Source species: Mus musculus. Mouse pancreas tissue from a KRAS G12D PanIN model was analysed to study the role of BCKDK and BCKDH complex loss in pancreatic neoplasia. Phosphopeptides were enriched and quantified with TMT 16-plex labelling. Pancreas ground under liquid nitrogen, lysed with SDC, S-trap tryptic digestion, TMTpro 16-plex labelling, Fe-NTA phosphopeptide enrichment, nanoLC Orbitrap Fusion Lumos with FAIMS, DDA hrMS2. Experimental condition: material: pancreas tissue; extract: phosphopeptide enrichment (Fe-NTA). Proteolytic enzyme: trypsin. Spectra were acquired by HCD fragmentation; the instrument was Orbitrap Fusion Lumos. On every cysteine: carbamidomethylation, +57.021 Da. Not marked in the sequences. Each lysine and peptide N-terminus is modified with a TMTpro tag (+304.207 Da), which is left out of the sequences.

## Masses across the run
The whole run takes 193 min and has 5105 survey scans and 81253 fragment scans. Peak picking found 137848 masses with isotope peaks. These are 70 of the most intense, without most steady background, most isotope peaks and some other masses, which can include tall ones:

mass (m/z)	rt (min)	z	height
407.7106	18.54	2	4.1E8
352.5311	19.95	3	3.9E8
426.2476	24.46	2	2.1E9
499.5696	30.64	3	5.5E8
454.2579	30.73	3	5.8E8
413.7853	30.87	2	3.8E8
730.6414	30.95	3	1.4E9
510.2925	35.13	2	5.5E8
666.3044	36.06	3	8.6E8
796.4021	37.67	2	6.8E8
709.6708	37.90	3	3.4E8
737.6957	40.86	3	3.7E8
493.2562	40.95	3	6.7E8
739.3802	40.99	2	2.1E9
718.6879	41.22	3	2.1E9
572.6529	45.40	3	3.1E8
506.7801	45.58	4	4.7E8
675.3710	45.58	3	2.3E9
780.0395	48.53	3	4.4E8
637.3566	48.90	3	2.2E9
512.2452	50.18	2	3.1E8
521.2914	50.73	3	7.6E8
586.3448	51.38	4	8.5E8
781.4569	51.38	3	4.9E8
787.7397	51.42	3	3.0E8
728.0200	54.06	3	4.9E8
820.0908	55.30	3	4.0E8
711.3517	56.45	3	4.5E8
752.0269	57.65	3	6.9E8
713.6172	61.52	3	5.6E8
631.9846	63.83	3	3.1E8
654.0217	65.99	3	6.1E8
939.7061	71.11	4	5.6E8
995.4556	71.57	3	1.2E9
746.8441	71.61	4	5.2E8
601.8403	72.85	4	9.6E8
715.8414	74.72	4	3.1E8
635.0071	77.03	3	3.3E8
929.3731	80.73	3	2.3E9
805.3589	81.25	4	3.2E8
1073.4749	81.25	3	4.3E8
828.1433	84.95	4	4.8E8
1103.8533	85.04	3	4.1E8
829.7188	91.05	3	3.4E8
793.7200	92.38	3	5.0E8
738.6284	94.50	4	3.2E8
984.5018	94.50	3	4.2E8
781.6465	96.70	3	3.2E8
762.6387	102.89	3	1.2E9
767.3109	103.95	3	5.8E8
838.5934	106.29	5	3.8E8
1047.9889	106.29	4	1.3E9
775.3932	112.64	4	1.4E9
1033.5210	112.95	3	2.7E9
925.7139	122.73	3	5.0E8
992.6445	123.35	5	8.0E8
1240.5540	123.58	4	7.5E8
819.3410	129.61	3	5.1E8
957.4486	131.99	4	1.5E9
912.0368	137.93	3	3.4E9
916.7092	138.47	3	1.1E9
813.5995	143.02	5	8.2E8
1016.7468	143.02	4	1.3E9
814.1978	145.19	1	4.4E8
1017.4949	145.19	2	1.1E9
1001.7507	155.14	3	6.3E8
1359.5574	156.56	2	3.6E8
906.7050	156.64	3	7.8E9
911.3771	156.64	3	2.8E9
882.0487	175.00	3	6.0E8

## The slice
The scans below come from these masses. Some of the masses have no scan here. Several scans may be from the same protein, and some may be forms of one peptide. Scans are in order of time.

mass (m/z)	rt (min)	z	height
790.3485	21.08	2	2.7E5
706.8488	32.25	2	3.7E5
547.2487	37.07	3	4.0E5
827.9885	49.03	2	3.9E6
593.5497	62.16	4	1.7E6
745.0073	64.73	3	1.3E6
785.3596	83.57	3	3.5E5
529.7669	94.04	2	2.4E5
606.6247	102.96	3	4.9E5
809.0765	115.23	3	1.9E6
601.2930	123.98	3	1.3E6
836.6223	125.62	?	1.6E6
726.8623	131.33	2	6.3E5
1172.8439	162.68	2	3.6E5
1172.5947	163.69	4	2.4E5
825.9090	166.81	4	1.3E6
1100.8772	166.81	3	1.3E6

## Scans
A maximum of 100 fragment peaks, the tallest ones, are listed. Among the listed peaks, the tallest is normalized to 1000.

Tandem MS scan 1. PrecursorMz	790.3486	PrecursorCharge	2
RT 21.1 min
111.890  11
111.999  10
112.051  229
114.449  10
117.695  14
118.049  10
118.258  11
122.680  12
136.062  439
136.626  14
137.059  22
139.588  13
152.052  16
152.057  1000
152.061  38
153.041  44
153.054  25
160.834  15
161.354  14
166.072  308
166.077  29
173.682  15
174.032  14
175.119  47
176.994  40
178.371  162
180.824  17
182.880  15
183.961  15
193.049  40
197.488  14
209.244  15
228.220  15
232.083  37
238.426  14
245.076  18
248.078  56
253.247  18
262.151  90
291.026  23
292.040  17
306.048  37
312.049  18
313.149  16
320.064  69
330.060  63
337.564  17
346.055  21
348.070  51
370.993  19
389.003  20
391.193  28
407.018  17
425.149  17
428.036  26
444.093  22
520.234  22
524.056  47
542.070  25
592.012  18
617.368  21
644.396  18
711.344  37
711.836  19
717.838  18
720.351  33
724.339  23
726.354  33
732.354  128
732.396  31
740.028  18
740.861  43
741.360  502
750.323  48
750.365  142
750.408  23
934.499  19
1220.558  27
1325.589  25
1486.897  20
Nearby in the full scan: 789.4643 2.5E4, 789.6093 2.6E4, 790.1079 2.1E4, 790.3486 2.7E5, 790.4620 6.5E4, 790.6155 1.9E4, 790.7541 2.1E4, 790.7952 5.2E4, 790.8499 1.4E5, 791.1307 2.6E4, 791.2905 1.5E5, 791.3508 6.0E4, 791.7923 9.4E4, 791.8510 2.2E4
First choice: RSS[Phospho]DTEEESR
Confidence in the match: 0.55
Other candidates: RS[Phospho]SDTEEESR, 0.40
Same sequence; the site is what is uncertain.
Fragment assignments (top candidate):
741.360	precursor-H3PO4^2
262.151	y2
750.323	y6
175.119	y1
732.396	b4-H3PO4
391.193	y3
1220.558	b8-H3PO4
520.234	y4
617.368	b3-H3PO4

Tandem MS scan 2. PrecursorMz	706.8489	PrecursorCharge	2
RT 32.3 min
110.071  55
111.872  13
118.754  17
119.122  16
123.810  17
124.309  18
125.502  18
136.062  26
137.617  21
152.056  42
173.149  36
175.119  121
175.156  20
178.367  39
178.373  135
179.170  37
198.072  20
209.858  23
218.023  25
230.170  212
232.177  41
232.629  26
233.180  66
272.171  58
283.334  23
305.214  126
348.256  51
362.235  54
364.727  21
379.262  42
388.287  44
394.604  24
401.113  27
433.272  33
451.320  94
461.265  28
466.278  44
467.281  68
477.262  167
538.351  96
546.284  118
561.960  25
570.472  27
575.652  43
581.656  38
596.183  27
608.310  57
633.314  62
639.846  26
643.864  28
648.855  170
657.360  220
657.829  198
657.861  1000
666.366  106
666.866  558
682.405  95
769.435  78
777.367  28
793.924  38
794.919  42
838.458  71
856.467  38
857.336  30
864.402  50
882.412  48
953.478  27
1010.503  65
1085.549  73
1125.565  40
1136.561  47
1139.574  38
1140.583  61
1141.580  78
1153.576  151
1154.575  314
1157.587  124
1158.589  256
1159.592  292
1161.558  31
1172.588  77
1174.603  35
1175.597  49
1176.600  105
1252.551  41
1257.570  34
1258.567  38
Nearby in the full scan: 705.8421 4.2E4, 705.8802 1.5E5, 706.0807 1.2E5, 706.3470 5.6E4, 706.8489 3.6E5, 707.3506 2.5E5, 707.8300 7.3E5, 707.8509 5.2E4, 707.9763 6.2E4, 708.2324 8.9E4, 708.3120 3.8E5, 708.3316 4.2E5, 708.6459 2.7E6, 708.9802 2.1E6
First choice: GDS[Phospho]SGSSK
Confidence in the match: 0.98
Fragment assignments:
657.861	precursor-H3PO4^2
477.262	b2
305.214	whole tag
546.284	b3-H3PO4
538.351	y2
682.405	y4
451.320	y1
769.435	y5
838.458	y6-H3PO4
633.314	b4-H3PO4
362.235	b1
864.402	b7-H3PO4
857.336	b6-H2O
777.367	b6-H3PO4
953.478	y7-H3PO4

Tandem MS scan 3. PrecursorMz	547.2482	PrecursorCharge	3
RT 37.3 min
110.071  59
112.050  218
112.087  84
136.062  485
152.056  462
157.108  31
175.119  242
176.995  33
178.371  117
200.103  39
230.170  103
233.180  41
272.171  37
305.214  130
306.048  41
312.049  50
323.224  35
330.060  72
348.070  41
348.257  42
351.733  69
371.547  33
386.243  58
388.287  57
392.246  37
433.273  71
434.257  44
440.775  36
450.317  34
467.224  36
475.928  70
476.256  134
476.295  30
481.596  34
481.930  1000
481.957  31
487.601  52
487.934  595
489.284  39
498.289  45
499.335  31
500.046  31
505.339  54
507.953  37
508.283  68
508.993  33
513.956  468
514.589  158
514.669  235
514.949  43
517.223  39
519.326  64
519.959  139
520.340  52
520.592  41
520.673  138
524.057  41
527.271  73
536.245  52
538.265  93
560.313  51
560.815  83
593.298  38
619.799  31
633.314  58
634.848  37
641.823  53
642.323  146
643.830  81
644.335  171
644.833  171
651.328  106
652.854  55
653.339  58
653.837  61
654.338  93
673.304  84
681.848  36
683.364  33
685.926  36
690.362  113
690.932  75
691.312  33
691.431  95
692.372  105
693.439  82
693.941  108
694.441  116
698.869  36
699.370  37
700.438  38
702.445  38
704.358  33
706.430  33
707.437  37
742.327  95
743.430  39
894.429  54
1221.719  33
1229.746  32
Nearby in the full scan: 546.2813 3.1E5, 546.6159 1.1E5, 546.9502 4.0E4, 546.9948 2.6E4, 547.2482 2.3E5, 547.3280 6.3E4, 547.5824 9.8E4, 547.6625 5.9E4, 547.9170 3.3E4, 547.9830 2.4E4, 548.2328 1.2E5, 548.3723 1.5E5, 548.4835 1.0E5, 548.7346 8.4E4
First choice: QLRS[Phospho]HS[Phospho]YER
Confidence in the match: 0.90
Fragment assignments:
175.119	y1
514.589	precursor-H3PO4^3
305.214	whole tag
112.087	imm(R-NH3)
673.304	y5-H3PO4
433.273	b1
351.733	b3^2
110.071	imm(H)
386.243	b4-H3PO4^2
536.245	y4-H3PO4
467.224	y3
157.108	y1-H2O
619.799	b7-H3PO4^2

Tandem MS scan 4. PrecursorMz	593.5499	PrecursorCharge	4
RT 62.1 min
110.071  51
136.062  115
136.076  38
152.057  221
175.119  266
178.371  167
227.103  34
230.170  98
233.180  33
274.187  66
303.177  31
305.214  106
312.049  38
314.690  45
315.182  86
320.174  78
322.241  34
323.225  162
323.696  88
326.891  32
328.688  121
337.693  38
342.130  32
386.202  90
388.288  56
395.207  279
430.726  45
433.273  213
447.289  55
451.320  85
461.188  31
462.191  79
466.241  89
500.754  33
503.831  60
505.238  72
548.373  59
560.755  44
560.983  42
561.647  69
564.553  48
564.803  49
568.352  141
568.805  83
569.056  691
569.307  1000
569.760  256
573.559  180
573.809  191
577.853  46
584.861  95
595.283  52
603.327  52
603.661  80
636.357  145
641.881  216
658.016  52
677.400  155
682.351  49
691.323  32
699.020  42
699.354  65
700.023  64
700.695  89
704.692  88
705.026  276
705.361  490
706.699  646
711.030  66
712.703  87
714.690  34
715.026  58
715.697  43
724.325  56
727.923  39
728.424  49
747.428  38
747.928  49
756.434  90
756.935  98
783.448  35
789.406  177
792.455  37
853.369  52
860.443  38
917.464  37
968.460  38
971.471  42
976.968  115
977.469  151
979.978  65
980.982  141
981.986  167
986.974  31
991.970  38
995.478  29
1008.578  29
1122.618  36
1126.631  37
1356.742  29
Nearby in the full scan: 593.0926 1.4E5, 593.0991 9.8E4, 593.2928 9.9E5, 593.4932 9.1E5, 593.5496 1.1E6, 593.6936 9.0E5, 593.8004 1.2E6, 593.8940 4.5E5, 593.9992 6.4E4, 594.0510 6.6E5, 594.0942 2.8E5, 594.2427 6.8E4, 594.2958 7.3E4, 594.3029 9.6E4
First choice: S[Phospho]KSIEEREEEYQR
Confidence in the match: 0.60
Other candidates: SKS[Phospho]IEEREEEYQR, 0.35
Same sequence; the site is what is uncertain.
Fragment assignments (top candidate):
569.307	precursor-H3PO4^4 13C
569.056	precursor-H3PO4^4
175.119	y1
569.760	y8^2
568.352	b5-H3PO4^2
305.214	whole tag
466.241	y3
505.238	y7^2
503.831	b4-H3PO4^2
724.325	y5
447.289	b3-H3PO4^2
595.283	y4
853.369	y6
560.755	y8-H2O^2
136.076	imm(Y)
303.177	y2

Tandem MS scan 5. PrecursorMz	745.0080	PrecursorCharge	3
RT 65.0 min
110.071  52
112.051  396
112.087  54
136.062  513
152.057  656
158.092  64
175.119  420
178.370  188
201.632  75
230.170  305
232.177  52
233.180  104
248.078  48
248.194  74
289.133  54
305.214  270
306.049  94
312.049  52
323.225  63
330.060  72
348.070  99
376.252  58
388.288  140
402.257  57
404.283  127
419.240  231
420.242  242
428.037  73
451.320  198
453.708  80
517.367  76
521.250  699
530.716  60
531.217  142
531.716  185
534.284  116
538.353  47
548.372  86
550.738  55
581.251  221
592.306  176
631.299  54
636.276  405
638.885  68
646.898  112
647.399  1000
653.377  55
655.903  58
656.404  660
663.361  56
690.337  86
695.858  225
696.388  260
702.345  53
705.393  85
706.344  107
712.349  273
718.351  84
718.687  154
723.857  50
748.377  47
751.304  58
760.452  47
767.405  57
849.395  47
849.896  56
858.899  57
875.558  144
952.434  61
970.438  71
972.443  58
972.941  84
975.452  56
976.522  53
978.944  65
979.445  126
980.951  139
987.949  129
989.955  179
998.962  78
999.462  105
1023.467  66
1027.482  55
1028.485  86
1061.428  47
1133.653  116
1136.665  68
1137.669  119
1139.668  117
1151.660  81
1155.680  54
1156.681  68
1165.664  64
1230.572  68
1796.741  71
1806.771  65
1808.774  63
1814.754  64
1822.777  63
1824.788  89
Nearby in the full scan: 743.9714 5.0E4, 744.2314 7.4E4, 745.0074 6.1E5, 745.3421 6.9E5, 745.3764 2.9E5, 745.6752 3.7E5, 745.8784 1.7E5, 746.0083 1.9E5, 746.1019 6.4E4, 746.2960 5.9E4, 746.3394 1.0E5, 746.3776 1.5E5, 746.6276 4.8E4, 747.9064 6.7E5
First choice: DNS[Phospho]SFDKDDSQMR
Confidence in the match: 0.60
Other candidates: DNSS[Phospho]FDKDDSQMR, 0.35
Same sequence; the site is what is uncertain.
Fragment assignments (top candidate):
521.250	y4
175.119	y1
636.276	y5
712.349	precursor-H3PO4^3
305.214	whole tag
420.242	b1
592.306	y7^2
534.284	b2
690.337	b4-H3PO4
1796.741	y12-NH3
158.092	y1-NH3
952.434	b6-H3PO4
751.304	y6
663.361	DKD internal
112.087	imm(R-NH3)
289.133	y2-NH3

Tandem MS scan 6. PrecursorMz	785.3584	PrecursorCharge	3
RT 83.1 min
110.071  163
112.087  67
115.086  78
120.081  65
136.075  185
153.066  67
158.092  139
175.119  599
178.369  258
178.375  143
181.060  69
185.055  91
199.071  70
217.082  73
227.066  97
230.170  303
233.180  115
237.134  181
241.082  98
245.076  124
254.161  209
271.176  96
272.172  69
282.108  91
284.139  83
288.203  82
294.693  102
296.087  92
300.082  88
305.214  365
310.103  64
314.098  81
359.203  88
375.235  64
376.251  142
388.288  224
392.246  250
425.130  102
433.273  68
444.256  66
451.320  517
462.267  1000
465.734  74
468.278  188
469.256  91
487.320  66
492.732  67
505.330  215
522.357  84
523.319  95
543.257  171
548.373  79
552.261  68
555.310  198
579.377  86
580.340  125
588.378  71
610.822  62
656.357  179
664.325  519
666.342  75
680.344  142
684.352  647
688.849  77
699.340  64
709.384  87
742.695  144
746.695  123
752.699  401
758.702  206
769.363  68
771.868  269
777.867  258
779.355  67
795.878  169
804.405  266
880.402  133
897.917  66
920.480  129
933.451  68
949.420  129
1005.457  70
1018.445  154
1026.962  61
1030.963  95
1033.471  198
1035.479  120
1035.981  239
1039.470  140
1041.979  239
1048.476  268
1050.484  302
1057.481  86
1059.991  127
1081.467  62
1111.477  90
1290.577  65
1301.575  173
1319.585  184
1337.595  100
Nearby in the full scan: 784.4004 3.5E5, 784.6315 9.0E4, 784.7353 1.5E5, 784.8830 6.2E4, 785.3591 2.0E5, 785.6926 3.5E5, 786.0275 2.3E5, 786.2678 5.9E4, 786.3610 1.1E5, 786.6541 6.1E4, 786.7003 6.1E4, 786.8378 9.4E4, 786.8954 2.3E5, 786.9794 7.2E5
First choice: YSEPRPWSS[Phospho]TDSDSSLR
Confidence in the match: 0.90
Other candidates: YSEPRPWS[Phospho]STDSDSSLR, 0.05
Same sequence; the site is what is uncertain.
Fragment assignments (top candidate):
462.267	y4
684.352	b3
175.119	y1
664.325	y6
752.699	precursor-H3PO4^3
305.214	whole tag
555.310	b2
468.278	b1
136.075	imm(Y)
1319.585	y12-H3PO4
656.357	a3
158.092	y1-NH3
880.402	y8
949.420	y9-H3PO4
920.480	b5-NH3
271.176	y2-NH3
469.256	b5^2
288.203	y2
688.849	b9-H3PO4^2
666.342	b3-H2O
779.355	y7
112.087	imm(R-NH3)
444.256	y4-H2O
897.917	b13-H3PO4^2
375.235	y3
610.822	b7^2
1081.467	b16-H2O^2

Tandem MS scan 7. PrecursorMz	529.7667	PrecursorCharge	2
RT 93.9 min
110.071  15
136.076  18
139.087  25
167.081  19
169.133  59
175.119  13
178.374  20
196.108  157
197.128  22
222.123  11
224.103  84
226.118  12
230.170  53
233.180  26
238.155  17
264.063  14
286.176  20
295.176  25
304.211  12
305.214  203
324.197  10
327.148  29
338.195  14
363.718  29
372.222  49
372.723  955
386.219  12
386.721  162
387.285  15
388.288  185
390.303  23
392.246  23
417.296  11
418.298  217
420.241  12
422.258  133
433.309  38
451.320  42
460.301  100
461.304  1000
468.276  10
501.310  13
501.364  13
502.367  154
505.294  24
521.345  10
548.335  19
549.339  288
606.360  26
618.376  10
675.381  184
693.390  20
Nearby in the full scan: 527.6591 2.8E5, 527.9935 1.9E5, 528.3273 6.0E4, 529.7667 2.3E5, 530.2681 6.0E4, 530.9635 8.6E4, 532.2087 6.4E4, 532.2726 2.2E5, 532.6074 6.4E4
First choice: LMGS[Phospho]PVA
Confidence in the match: 0.40
Fragment assignments:
549.339	b2
418.298	b1
305.214	whole tag
675.381	b4-H3PO4
606.360	b3
390.303	a1
286.176	y3
521.345	a2

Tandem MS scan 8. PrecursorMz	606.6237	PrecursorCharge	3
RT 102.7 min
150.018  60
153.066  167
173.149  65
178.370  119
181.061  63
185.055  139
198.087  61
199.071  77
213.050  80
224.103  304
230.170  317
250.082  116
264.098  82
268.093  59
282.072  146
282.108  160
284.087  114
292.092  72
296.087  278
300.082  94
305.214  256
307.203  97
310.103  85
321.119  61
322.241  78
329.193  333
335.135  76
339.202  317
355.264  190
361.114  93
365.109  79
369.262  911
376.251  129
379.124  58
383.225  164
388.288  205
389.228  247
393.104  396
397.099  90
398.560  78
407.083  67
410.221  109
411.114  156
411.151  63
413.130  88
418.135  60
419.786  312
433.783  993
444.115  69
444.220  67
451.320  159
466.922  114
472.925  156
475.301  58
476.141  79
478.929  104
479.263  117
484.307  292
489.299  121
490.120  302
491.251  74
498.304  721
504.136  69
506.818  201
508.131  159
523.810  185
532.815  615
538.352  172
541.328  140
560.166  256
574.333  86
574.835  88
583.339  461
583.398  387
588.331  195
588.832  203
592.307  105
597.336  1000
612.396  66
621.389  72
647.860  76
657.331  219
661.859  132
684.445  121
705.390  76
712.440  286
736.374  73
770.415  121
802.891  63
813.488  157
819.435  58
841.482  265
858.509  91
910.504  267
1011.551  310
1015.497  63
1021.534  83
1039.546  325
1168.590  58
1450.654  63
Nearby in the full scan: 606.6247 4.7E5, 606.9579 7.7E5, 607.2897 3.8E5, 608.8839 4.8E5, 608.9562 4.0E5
First choice: AM[Oxidation]S[Phospho]LNMLNVDGPR
Confidence in the match: 0.90
Fragment assignments:
329.193	y3
305.214	whole tag
657.331	y6
376.251	b1
770.415	y7
592.307	b3-H3PO4
705.390	b4-H3PO4
444.220	y4
1015.497	y9
819.435	b5-H3PO4

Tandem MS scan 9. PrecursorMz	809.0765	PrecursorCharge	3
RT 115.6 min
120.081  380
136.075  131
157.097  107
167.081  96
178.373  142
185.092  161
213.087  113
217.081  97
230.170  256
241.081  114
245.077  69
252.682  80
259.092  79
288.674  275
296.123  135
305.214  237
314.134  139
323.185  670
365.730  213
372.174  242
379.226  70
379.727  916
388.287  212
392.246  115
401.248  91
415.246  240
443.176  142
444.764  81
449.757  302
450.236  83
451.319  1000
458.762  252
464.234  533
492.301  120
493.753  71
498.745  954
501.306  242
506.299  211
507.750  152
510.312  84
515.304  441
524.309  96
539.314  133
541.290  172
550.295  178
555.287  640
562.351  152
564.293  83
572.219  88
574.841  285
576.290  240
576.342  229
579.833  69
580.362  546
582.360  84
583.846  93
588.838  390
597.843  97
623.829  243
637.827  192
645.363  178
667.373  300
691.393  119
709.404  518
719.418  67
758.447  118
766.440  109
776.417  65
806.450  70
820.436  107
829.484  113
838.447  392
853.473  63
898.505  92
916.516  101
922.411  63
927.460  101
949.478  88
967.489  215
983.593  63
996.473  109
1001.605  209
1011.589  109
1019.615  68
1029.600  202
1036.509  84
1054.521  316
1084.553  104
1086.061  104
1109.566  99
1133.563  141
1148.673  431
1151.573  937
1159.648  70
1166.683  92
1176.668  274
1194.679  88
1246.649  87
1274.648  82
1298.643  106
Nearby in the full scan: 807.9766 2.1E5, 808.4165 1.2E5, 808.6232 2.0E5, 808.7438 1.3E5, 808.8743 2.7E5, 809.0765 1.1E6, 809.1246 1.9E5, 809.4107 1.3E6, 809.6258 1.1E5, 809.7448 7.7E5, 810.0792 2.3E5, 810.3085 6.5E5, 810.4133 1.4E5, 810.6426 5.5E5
First choice: RDS[Phospho]LASLFPSEEEEK
Confidence in the match: 0.99
Fragment assignments:
451.319	y1
498.745	b6-H2O^2
1151.573	y7
379.727	b4-H3PO4^2
323.185	b3-H3PO4^2
555.287	b7-H2O^2
580.362	y2
464.234	b5^2
709.404	y3
515.304	b7-H3PO4^2
838.447	y4
588.838	b8-H3PO4^2
120.081	imm(F)
1054.521	y6
288.674	b2^2
1176.668	b8-H3PO4
458.762	b6-H3PO4^2
372.174	b3^2
415.246	b5-H3PO4^2
576.290	y7^2
305.214	whole tag
576.342	b2
967.489	y5
1029.600	b7-H3PO4
637.827	b8^2
645.363	b3-H3PO4
185.092	PS internal
507.750	b6^2
562.351	y2-H2O
443.176	PSEE internal
1133.563	y7-H2O
314.134	PSE internal
296.123	PSE-H2O internal
691.393	y3-H2O
758.447	b4-H3PO4
241.081	EE-H2O internal
829.484	b5-H3PO4
157.097	PS-CO internal
820.436	y4-H2O
1298.643	y8
916.516	b6-H3PO4
927.460	b5
1109.566	b7-H2O
217.081	SE internal
167.081	PS-H2O internal
949.478	y5-H2O
572.219	PSEEE internal
1246.649	a8
1036.509	y6-H2O
564.293	b7^2
1274.648	b8
259.092	EE internal
776.417	precursor-H3PO4^3

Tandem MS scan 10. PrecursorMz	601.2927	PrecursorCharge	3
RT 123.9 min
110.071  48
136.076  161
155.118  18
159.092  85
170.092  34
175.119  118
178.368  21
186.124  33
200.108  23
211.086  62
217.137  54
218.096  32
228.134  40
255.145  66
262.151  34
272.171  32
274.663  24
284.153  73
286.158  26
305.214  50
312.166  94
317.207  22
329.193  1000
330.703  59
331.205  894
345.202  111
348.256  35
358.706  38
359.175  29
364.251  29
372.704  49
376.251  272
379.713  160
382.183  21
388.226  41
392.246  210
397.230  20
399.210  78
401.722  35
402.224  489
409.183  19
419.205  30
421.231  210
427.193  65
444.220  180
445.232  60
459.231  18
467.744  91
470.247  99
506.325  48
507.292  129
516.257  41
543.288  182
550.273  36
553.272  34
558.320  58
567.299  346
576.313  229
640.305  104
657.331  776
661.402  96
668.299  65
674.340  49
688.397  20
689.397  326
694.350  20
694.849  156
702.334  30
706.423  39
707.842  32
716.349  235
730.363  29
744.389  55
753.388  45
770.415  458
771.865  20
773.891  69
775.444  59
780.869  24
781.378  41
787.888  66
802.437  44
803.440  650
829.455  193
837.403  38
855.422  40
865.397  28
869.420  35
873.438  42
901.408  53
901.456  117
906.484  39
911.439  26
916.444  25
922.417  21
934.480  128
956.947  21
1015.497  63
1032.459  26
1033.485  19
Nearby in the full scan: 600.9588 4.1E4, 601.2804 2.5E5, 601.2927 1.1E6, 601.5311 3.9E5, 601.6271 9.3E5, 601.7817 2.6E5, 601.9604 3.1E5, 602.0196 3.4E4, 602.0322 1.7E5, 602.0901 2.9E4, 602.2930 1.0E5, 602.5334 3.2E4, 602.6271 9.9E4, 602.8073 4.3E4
Against scan 8, this peptide measures about 15.99 Da lighter. Shared peaks include that scan's b1, y3, y4, y6, y7 and y9.
First choice: AMS[Phospho]LNMLNVDGPR
Confidence in the match: 0.99
Fragment assignments:
329.193	y3
657.331	y6
803.440	b5-H3PO4
770.415	y7
689.397	b4-H3PO4
376.251	b1
576.313	b3-H3PO4
543.288	y5
444.220	y4
507.292	b2
934.480	b6-H3PO4
175.119	y1
901.456	y8
640.305	y6-NH3
312.166	y3-NH3
255.145	y2-NH3
427.193	y4-NH3
1015.497	y9
901.408	b5
305.214	whole tag
753.388	y7-NH3
228.134	LN internal
348.256	a1
272.171	y2
359.175	LNM internal
1032.459	b6

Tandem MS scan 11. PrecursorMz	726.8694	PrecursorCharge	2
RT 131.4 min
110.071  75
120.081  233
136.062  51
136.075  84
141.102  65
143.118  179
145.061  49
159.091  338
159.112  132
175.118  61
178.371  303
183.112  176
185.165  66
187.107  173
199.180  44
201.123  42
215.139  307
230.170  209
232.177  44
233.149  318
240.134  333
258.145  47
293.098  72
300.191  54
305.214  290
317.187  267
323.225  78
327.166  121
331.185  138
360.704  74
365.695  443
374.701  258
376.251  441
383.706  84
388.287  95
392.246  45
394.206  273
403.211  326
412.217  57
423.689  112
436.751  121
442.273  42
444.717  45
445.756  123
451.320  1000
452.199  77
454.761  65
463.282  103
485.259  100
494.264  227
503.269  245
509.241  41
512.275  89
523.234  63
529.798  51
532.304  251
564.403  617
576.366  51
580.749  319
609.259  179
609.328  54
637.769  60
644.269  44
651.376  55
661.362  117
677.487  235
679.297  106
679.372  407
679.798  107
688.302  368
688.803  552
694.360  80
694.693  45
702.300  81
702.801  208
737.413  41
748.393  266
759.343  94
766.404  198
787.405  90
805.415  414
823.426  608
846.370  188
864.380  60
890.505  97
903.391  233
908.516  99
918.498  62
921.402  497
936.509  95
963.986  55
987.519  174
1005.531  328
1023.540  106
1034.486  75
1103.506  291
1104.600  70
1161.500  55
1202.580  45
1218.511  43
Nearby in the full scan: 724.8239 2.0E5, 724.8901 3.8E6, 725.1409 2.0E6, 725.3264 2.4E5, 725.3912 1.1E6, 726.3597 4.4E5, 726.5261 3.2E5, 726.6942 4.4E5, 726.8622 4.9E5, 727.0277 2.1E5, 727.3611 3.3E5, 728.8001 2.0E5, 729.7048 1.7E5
First choice: ASS[Phospho]FSGISVLT
Confidence in the match: 0.98
Fragment assignments:
823.426	b6-H3PO4
921.402	b6
376.251	b1
679.372	b4-H3PO4
240.134	SGI-H2O internal
233.149	y2
215.139	y2-H2O
1103.506	b8-H2O
305.214	whole tag
532.304	b3-H3PO4
903.391	b6-H2O
120.081	imm(F)
766.404	b5-H3PO4
846.370	b5-H2O
1023.540	b8-H3PO4
463.282	b2
936.509	b7-H3PO4
759.343	b4-H2O
1034.486	b7
864.380	b5
300.191	ISV internal
258.145	SGI internal
1202.580	b9-H2O

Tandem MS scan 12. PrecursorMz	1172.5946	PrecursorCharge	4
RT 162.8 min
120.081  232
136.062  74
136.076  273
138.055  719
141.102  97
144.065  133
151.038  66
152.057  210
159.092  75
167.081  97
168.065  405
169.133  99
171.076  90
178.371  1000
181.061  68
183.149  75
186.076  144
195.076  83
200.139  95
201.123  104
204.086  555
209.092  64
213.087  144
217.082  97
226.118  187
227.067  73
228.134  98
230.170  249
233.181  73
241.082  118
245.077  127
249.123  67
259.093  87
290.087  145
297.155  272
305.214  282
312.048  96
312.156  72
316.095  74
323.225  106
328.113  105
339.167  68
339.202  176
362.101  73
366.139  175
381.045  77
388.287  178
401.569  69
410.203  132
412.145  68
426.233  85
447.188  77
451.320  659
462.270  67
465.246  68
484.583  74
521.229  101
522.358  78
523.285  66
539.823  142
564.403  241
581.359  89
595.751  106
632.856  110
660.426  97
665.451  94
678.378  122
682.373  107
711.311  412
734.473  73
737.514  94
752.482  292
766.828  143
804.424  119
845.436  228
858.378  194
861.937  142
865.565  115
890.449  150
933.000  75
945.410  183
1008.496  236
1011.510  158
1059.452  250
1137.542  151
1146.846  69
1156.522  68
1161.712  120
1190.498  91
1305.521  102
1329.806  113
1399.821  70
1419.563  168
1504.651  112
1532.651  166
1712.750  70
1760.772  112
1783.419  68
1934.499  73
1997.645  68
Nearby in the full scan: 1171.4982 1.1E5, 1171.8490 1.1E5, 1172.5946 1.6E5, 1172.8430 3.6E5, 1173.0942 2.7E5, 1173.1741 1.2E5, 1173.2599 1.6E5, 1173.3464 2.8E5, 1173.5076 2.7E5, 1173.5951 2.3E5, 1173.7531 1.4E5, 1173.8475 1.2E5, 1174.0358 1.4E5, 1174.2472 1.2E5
First choice: CMDFSNMDNIVQPSPQLSSPILSPVQS[Phospho]PAPAQLSTLK selected as M+1
Confidence in the match: 0.25
Other candidates: CMDFSNMDNIVQPS[Phospho]PQLSSPILSPVQSPAPAQLSTLK selected as M+1, 0.20; CMDFSNMDNIVQPSPQLSSPILS[Phospho]PVQSPAPAQLSTLK selected as M+1, 0.20; CMDFSNMDNIVQPSPQLSS[Phospho]PILSPVQSPAPAQLSTLK selected as M+1, 0.20
Same sequence; the site is what is uncertain.
Fragment assignments (top candidate):
451.320	y1
711.311	b3
752.482	y4
305.214	whole tag
297.155	PAQ internal
1059.452	b6
564.403	y2
120.081	imm(F)
858.378	b4
945.410	b5
339.202	PQL internal
1419.563	b9
1532.651	b10
410.203	QPSP internal
1161.712	y8
804.424	y12-NH3^2
865.565	y5
1329.806	y10
1504.651	a10
1305.521	b8
665.451	y3
1190.498	b7
581.359	y8^2
426.233	SPQL internal
734.473	y4-H2O
465.246	b1
523.285	PSPQL internal

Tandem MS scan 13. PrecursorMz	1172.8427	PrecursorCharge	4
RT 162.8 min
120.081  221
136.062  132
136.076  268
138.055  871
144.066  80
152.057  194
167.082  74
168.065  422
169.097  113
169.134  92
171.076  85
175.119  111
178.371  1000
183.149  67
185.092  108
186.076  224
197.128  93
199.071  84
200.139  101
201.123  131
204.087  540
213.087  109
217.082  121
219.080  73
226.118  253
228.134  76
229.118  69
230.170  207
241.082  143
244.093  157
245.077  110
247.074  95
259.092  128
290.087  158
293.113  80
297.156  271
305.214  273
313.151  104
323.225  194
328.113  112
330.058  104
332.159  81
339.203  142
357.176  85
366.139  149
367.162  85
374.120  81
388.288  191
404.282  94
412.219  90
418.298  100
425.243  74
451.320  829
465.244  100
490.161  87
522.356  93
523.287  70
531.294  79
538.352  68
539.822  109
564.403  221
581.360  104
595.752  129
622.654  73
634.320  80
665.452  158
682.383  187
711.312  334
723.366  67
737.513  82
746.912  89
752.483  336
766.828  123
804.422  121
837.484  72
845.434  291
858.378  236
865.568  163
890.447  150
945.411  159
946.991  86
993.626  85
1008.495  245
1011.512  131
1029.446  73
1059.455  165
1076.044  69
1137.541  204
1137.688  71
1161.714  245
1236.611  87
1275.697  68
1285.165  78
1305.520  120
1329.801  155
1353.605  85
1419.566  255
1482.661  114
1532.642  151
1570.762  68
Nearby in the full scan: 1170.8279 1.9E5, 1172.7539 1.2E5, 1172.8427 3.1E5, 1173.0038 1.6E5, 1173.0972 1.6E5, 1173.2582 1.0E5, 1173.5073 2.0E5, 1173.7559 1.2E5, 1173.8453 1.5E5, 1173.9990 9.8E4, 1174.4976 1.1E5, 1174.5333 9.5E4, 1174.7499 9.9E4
First choice: CMDFSNMDNIVQPSPQLSSPILSPVQS[Phospho]PAPAQLSTLK selected as M+2
Confidence in the match: 0.25
Other candidates: CMDFSNMDNIVQPSPQLSSPILS[Phospho]PVQSPAPAQLSTLK selected as M+2, 0.20; CMDFSNMDNIVQPS[Phospho]PQLSSPILSPVQSPAPAQLSTLK selected as M+2, 0.20; CMDFSNMDNIVQPSPQLSS[Phospho]PILSPVQSPAPAQLSTLK selected as M+2, 0.20
Same sequence; the site is what is uncertain.
Fragment assignments (top candidate):
451.320	y1
752.483	y4
711.312	b3
305.214	whole tag
297.156	PAQ internal
1419.566	b9
1161.714	y8
858.378	b4
120.081	imm(F)
564.403	y2
1059.455	b6
865.568	y5
945.411	b5
665.452	y3
1329.801	y10
1532.642	b10
339.203	PQL internal
804.422	y12-NH3^2
1305.520	b8
313.151	QPS internal
581.360	y8^2
465.244	b1
412.219	VQPS internal
993.626	y6
523.287	PSPQL internal

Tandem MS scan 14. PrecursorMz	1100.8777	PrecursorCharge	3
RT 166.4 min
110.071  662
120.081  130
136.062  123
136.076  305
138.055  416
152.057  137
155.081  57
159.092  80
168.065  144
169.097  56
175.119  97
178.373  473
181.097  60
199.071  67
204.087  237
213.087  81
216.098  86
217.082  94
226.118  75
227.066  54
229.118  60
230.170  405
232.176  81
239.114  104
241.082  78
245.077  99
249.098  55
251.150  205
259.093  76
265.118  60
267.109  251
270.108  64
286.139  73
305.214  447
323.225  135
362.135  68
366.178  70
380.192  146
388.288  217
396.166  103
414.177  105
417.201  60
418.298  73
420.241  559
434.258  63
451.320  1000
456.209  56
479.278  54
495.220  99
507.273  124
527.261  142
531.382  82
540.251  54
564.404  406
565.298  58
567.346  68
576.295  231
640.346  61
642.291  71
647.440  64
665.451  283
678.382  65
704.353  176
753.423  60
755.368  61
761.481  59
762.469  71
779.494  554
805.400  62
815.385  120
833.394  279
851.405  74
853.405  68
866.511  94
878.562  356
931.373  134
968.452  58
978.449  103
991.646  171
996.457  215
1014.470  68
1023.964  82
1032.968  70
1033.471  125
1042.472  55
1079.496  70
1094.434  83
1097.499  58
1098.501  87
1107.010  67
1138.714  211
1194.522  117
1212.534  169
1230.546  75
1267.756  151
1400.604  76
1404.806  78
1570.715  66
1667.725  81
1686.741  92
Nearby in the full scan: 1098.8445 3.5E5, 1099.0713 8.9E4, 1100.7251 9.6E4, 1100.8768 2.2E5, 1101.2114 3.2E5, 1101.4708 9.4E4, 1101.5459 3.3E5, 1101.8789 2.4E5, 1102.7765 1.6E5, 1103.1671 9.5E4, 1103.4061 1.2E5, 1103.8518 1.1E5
First choice: DSS[Phospho]QEYTDSTGIDLHEFLVNTLK
Confidence in the match: 0.98
Fragment assignments:
451.320	y1
110.071	imm(H)
420.241	b1
779.494	y4
305.214	whole tag
564.404	y2
878.562	y5
136.076	imm(Y)
665.451	y3
833.394	b5-H3PO4
267.109	HE internal
576.295	b3-H3PO4
996.457	b6-H3PO4
1138.714	y7
251.150	LH internal
704.353	b4-H3PO4
991.646	y6
1212.534	b8-H3PO4
1267.756	y8
380.192	LHE internal
527.261	LHEF internal
931.373	b5
120.081	imm(F)
1033.471	b16-H3PO4^2 13C
507.273	b2
414.177	HEF internal
239.114	HE-CO internal
396.166	HEF-H2O internal
495.220	DLHE internal
217.082	TD internal
216.098	NT internal
1094.434	b6
1404.806	y9
1400.604	b10-H3PO4
286.139	GID internal
762.469	y4-NH3
366.178	DLH internal
1032.968	b16-H3PO4^2
199.071	TD-H2O internal
1570.715	b12-H3PO4
647.440	y3-H2O
265.118	YT internal
229.118	ID internal
761.481	y4-H2O
968.452	b15-H3PO4^2
1097.499	b7-H3PO4
249.098	HE-H2O internal
479.278	a2

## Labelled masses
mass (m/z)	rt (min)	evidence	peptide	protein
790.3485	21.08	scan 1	RSS[Phospho]DTEEESR (site uncertain)	Rsrc1
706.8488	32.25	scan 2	GDS[Phospho]SGSSK	R3hdm1
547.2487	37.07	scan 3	QLRS[Phospho]HS[Phospho]YER	Rsrc1
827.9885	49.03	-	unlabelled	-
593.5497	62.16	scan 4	S[Phospho]KSIEEREEEYQR (site uncertain)	R3hdm1 (or a close relative)
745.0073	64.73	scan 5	DNS[Phospho]SFDKDDSQMR (site uncertain)	R3hdm1
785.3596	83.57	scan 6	YSEPRPWSS[Phospho]TDSDSSLR (site uncertain)	R3hdm1
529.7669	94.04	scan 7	LMGS[Phospho]PVA (only a guess)	Rsrc1, if the peptide is right
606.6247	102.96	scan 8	AM[Oxidation]S[Phospho]LNMLNVDGPR	Klc3
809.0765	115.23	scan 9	RDS[Phospho]LASLFPSEEEEK	Klc3
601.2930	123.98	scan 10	AMS[Phospho]LNMLNVDGPR	Klc3
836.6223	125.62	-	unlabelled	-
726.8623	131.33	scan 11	ASS[Phospho]FSGISVLT	R3hdm1
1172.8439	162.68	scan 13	CMDFSNMDNIVQPSPQLSSPILSPVQS[Phospho]PAPAQLSTLK selected as M+2 (site uncertain)	R3hdm1
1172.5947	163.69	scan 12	CMDFSNMDNIVQPSPQLSSPILSPVQS[Phospho]PAPAQLSTLK selected as M+1 (site uncertain)	R3hdm1
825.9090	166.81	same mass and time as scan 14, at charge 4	DSS[Phospho]QEYTDSTGIDLHEFLVNTLK	R3hdm1
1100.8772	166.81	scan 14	DSS[Phospho]QEYTDSTGIDLHEFLVNTLK	R3hdm1

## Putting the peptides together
- Scans 1 and 3: 2 peptides of Serine/Arginine-related protein 53 (Rsrc1, Q9DBU6). These scans cover residues 4-13 and 56-64 of its 334 residues. Scan 7 may belong here too.
- Scans 2, 4, 5, 6, 11, 12, 13 and 14: 7 peptides of R3H domain containing 1 (R3hdm1, E9Q9Q2). These scans cover residues 140-162, 259-271, 280-292, 354-370, 379-389, 391-398 and 900-936 of its 1135 residues. 1 of the peptides could also come from a close relative.
- Scans 8, 9 and 10: 2 peptides of Kinesin light chain 3 (Klc3, Q91W40). These scans cover residues 171-185 and 465-477 of its 508 residues.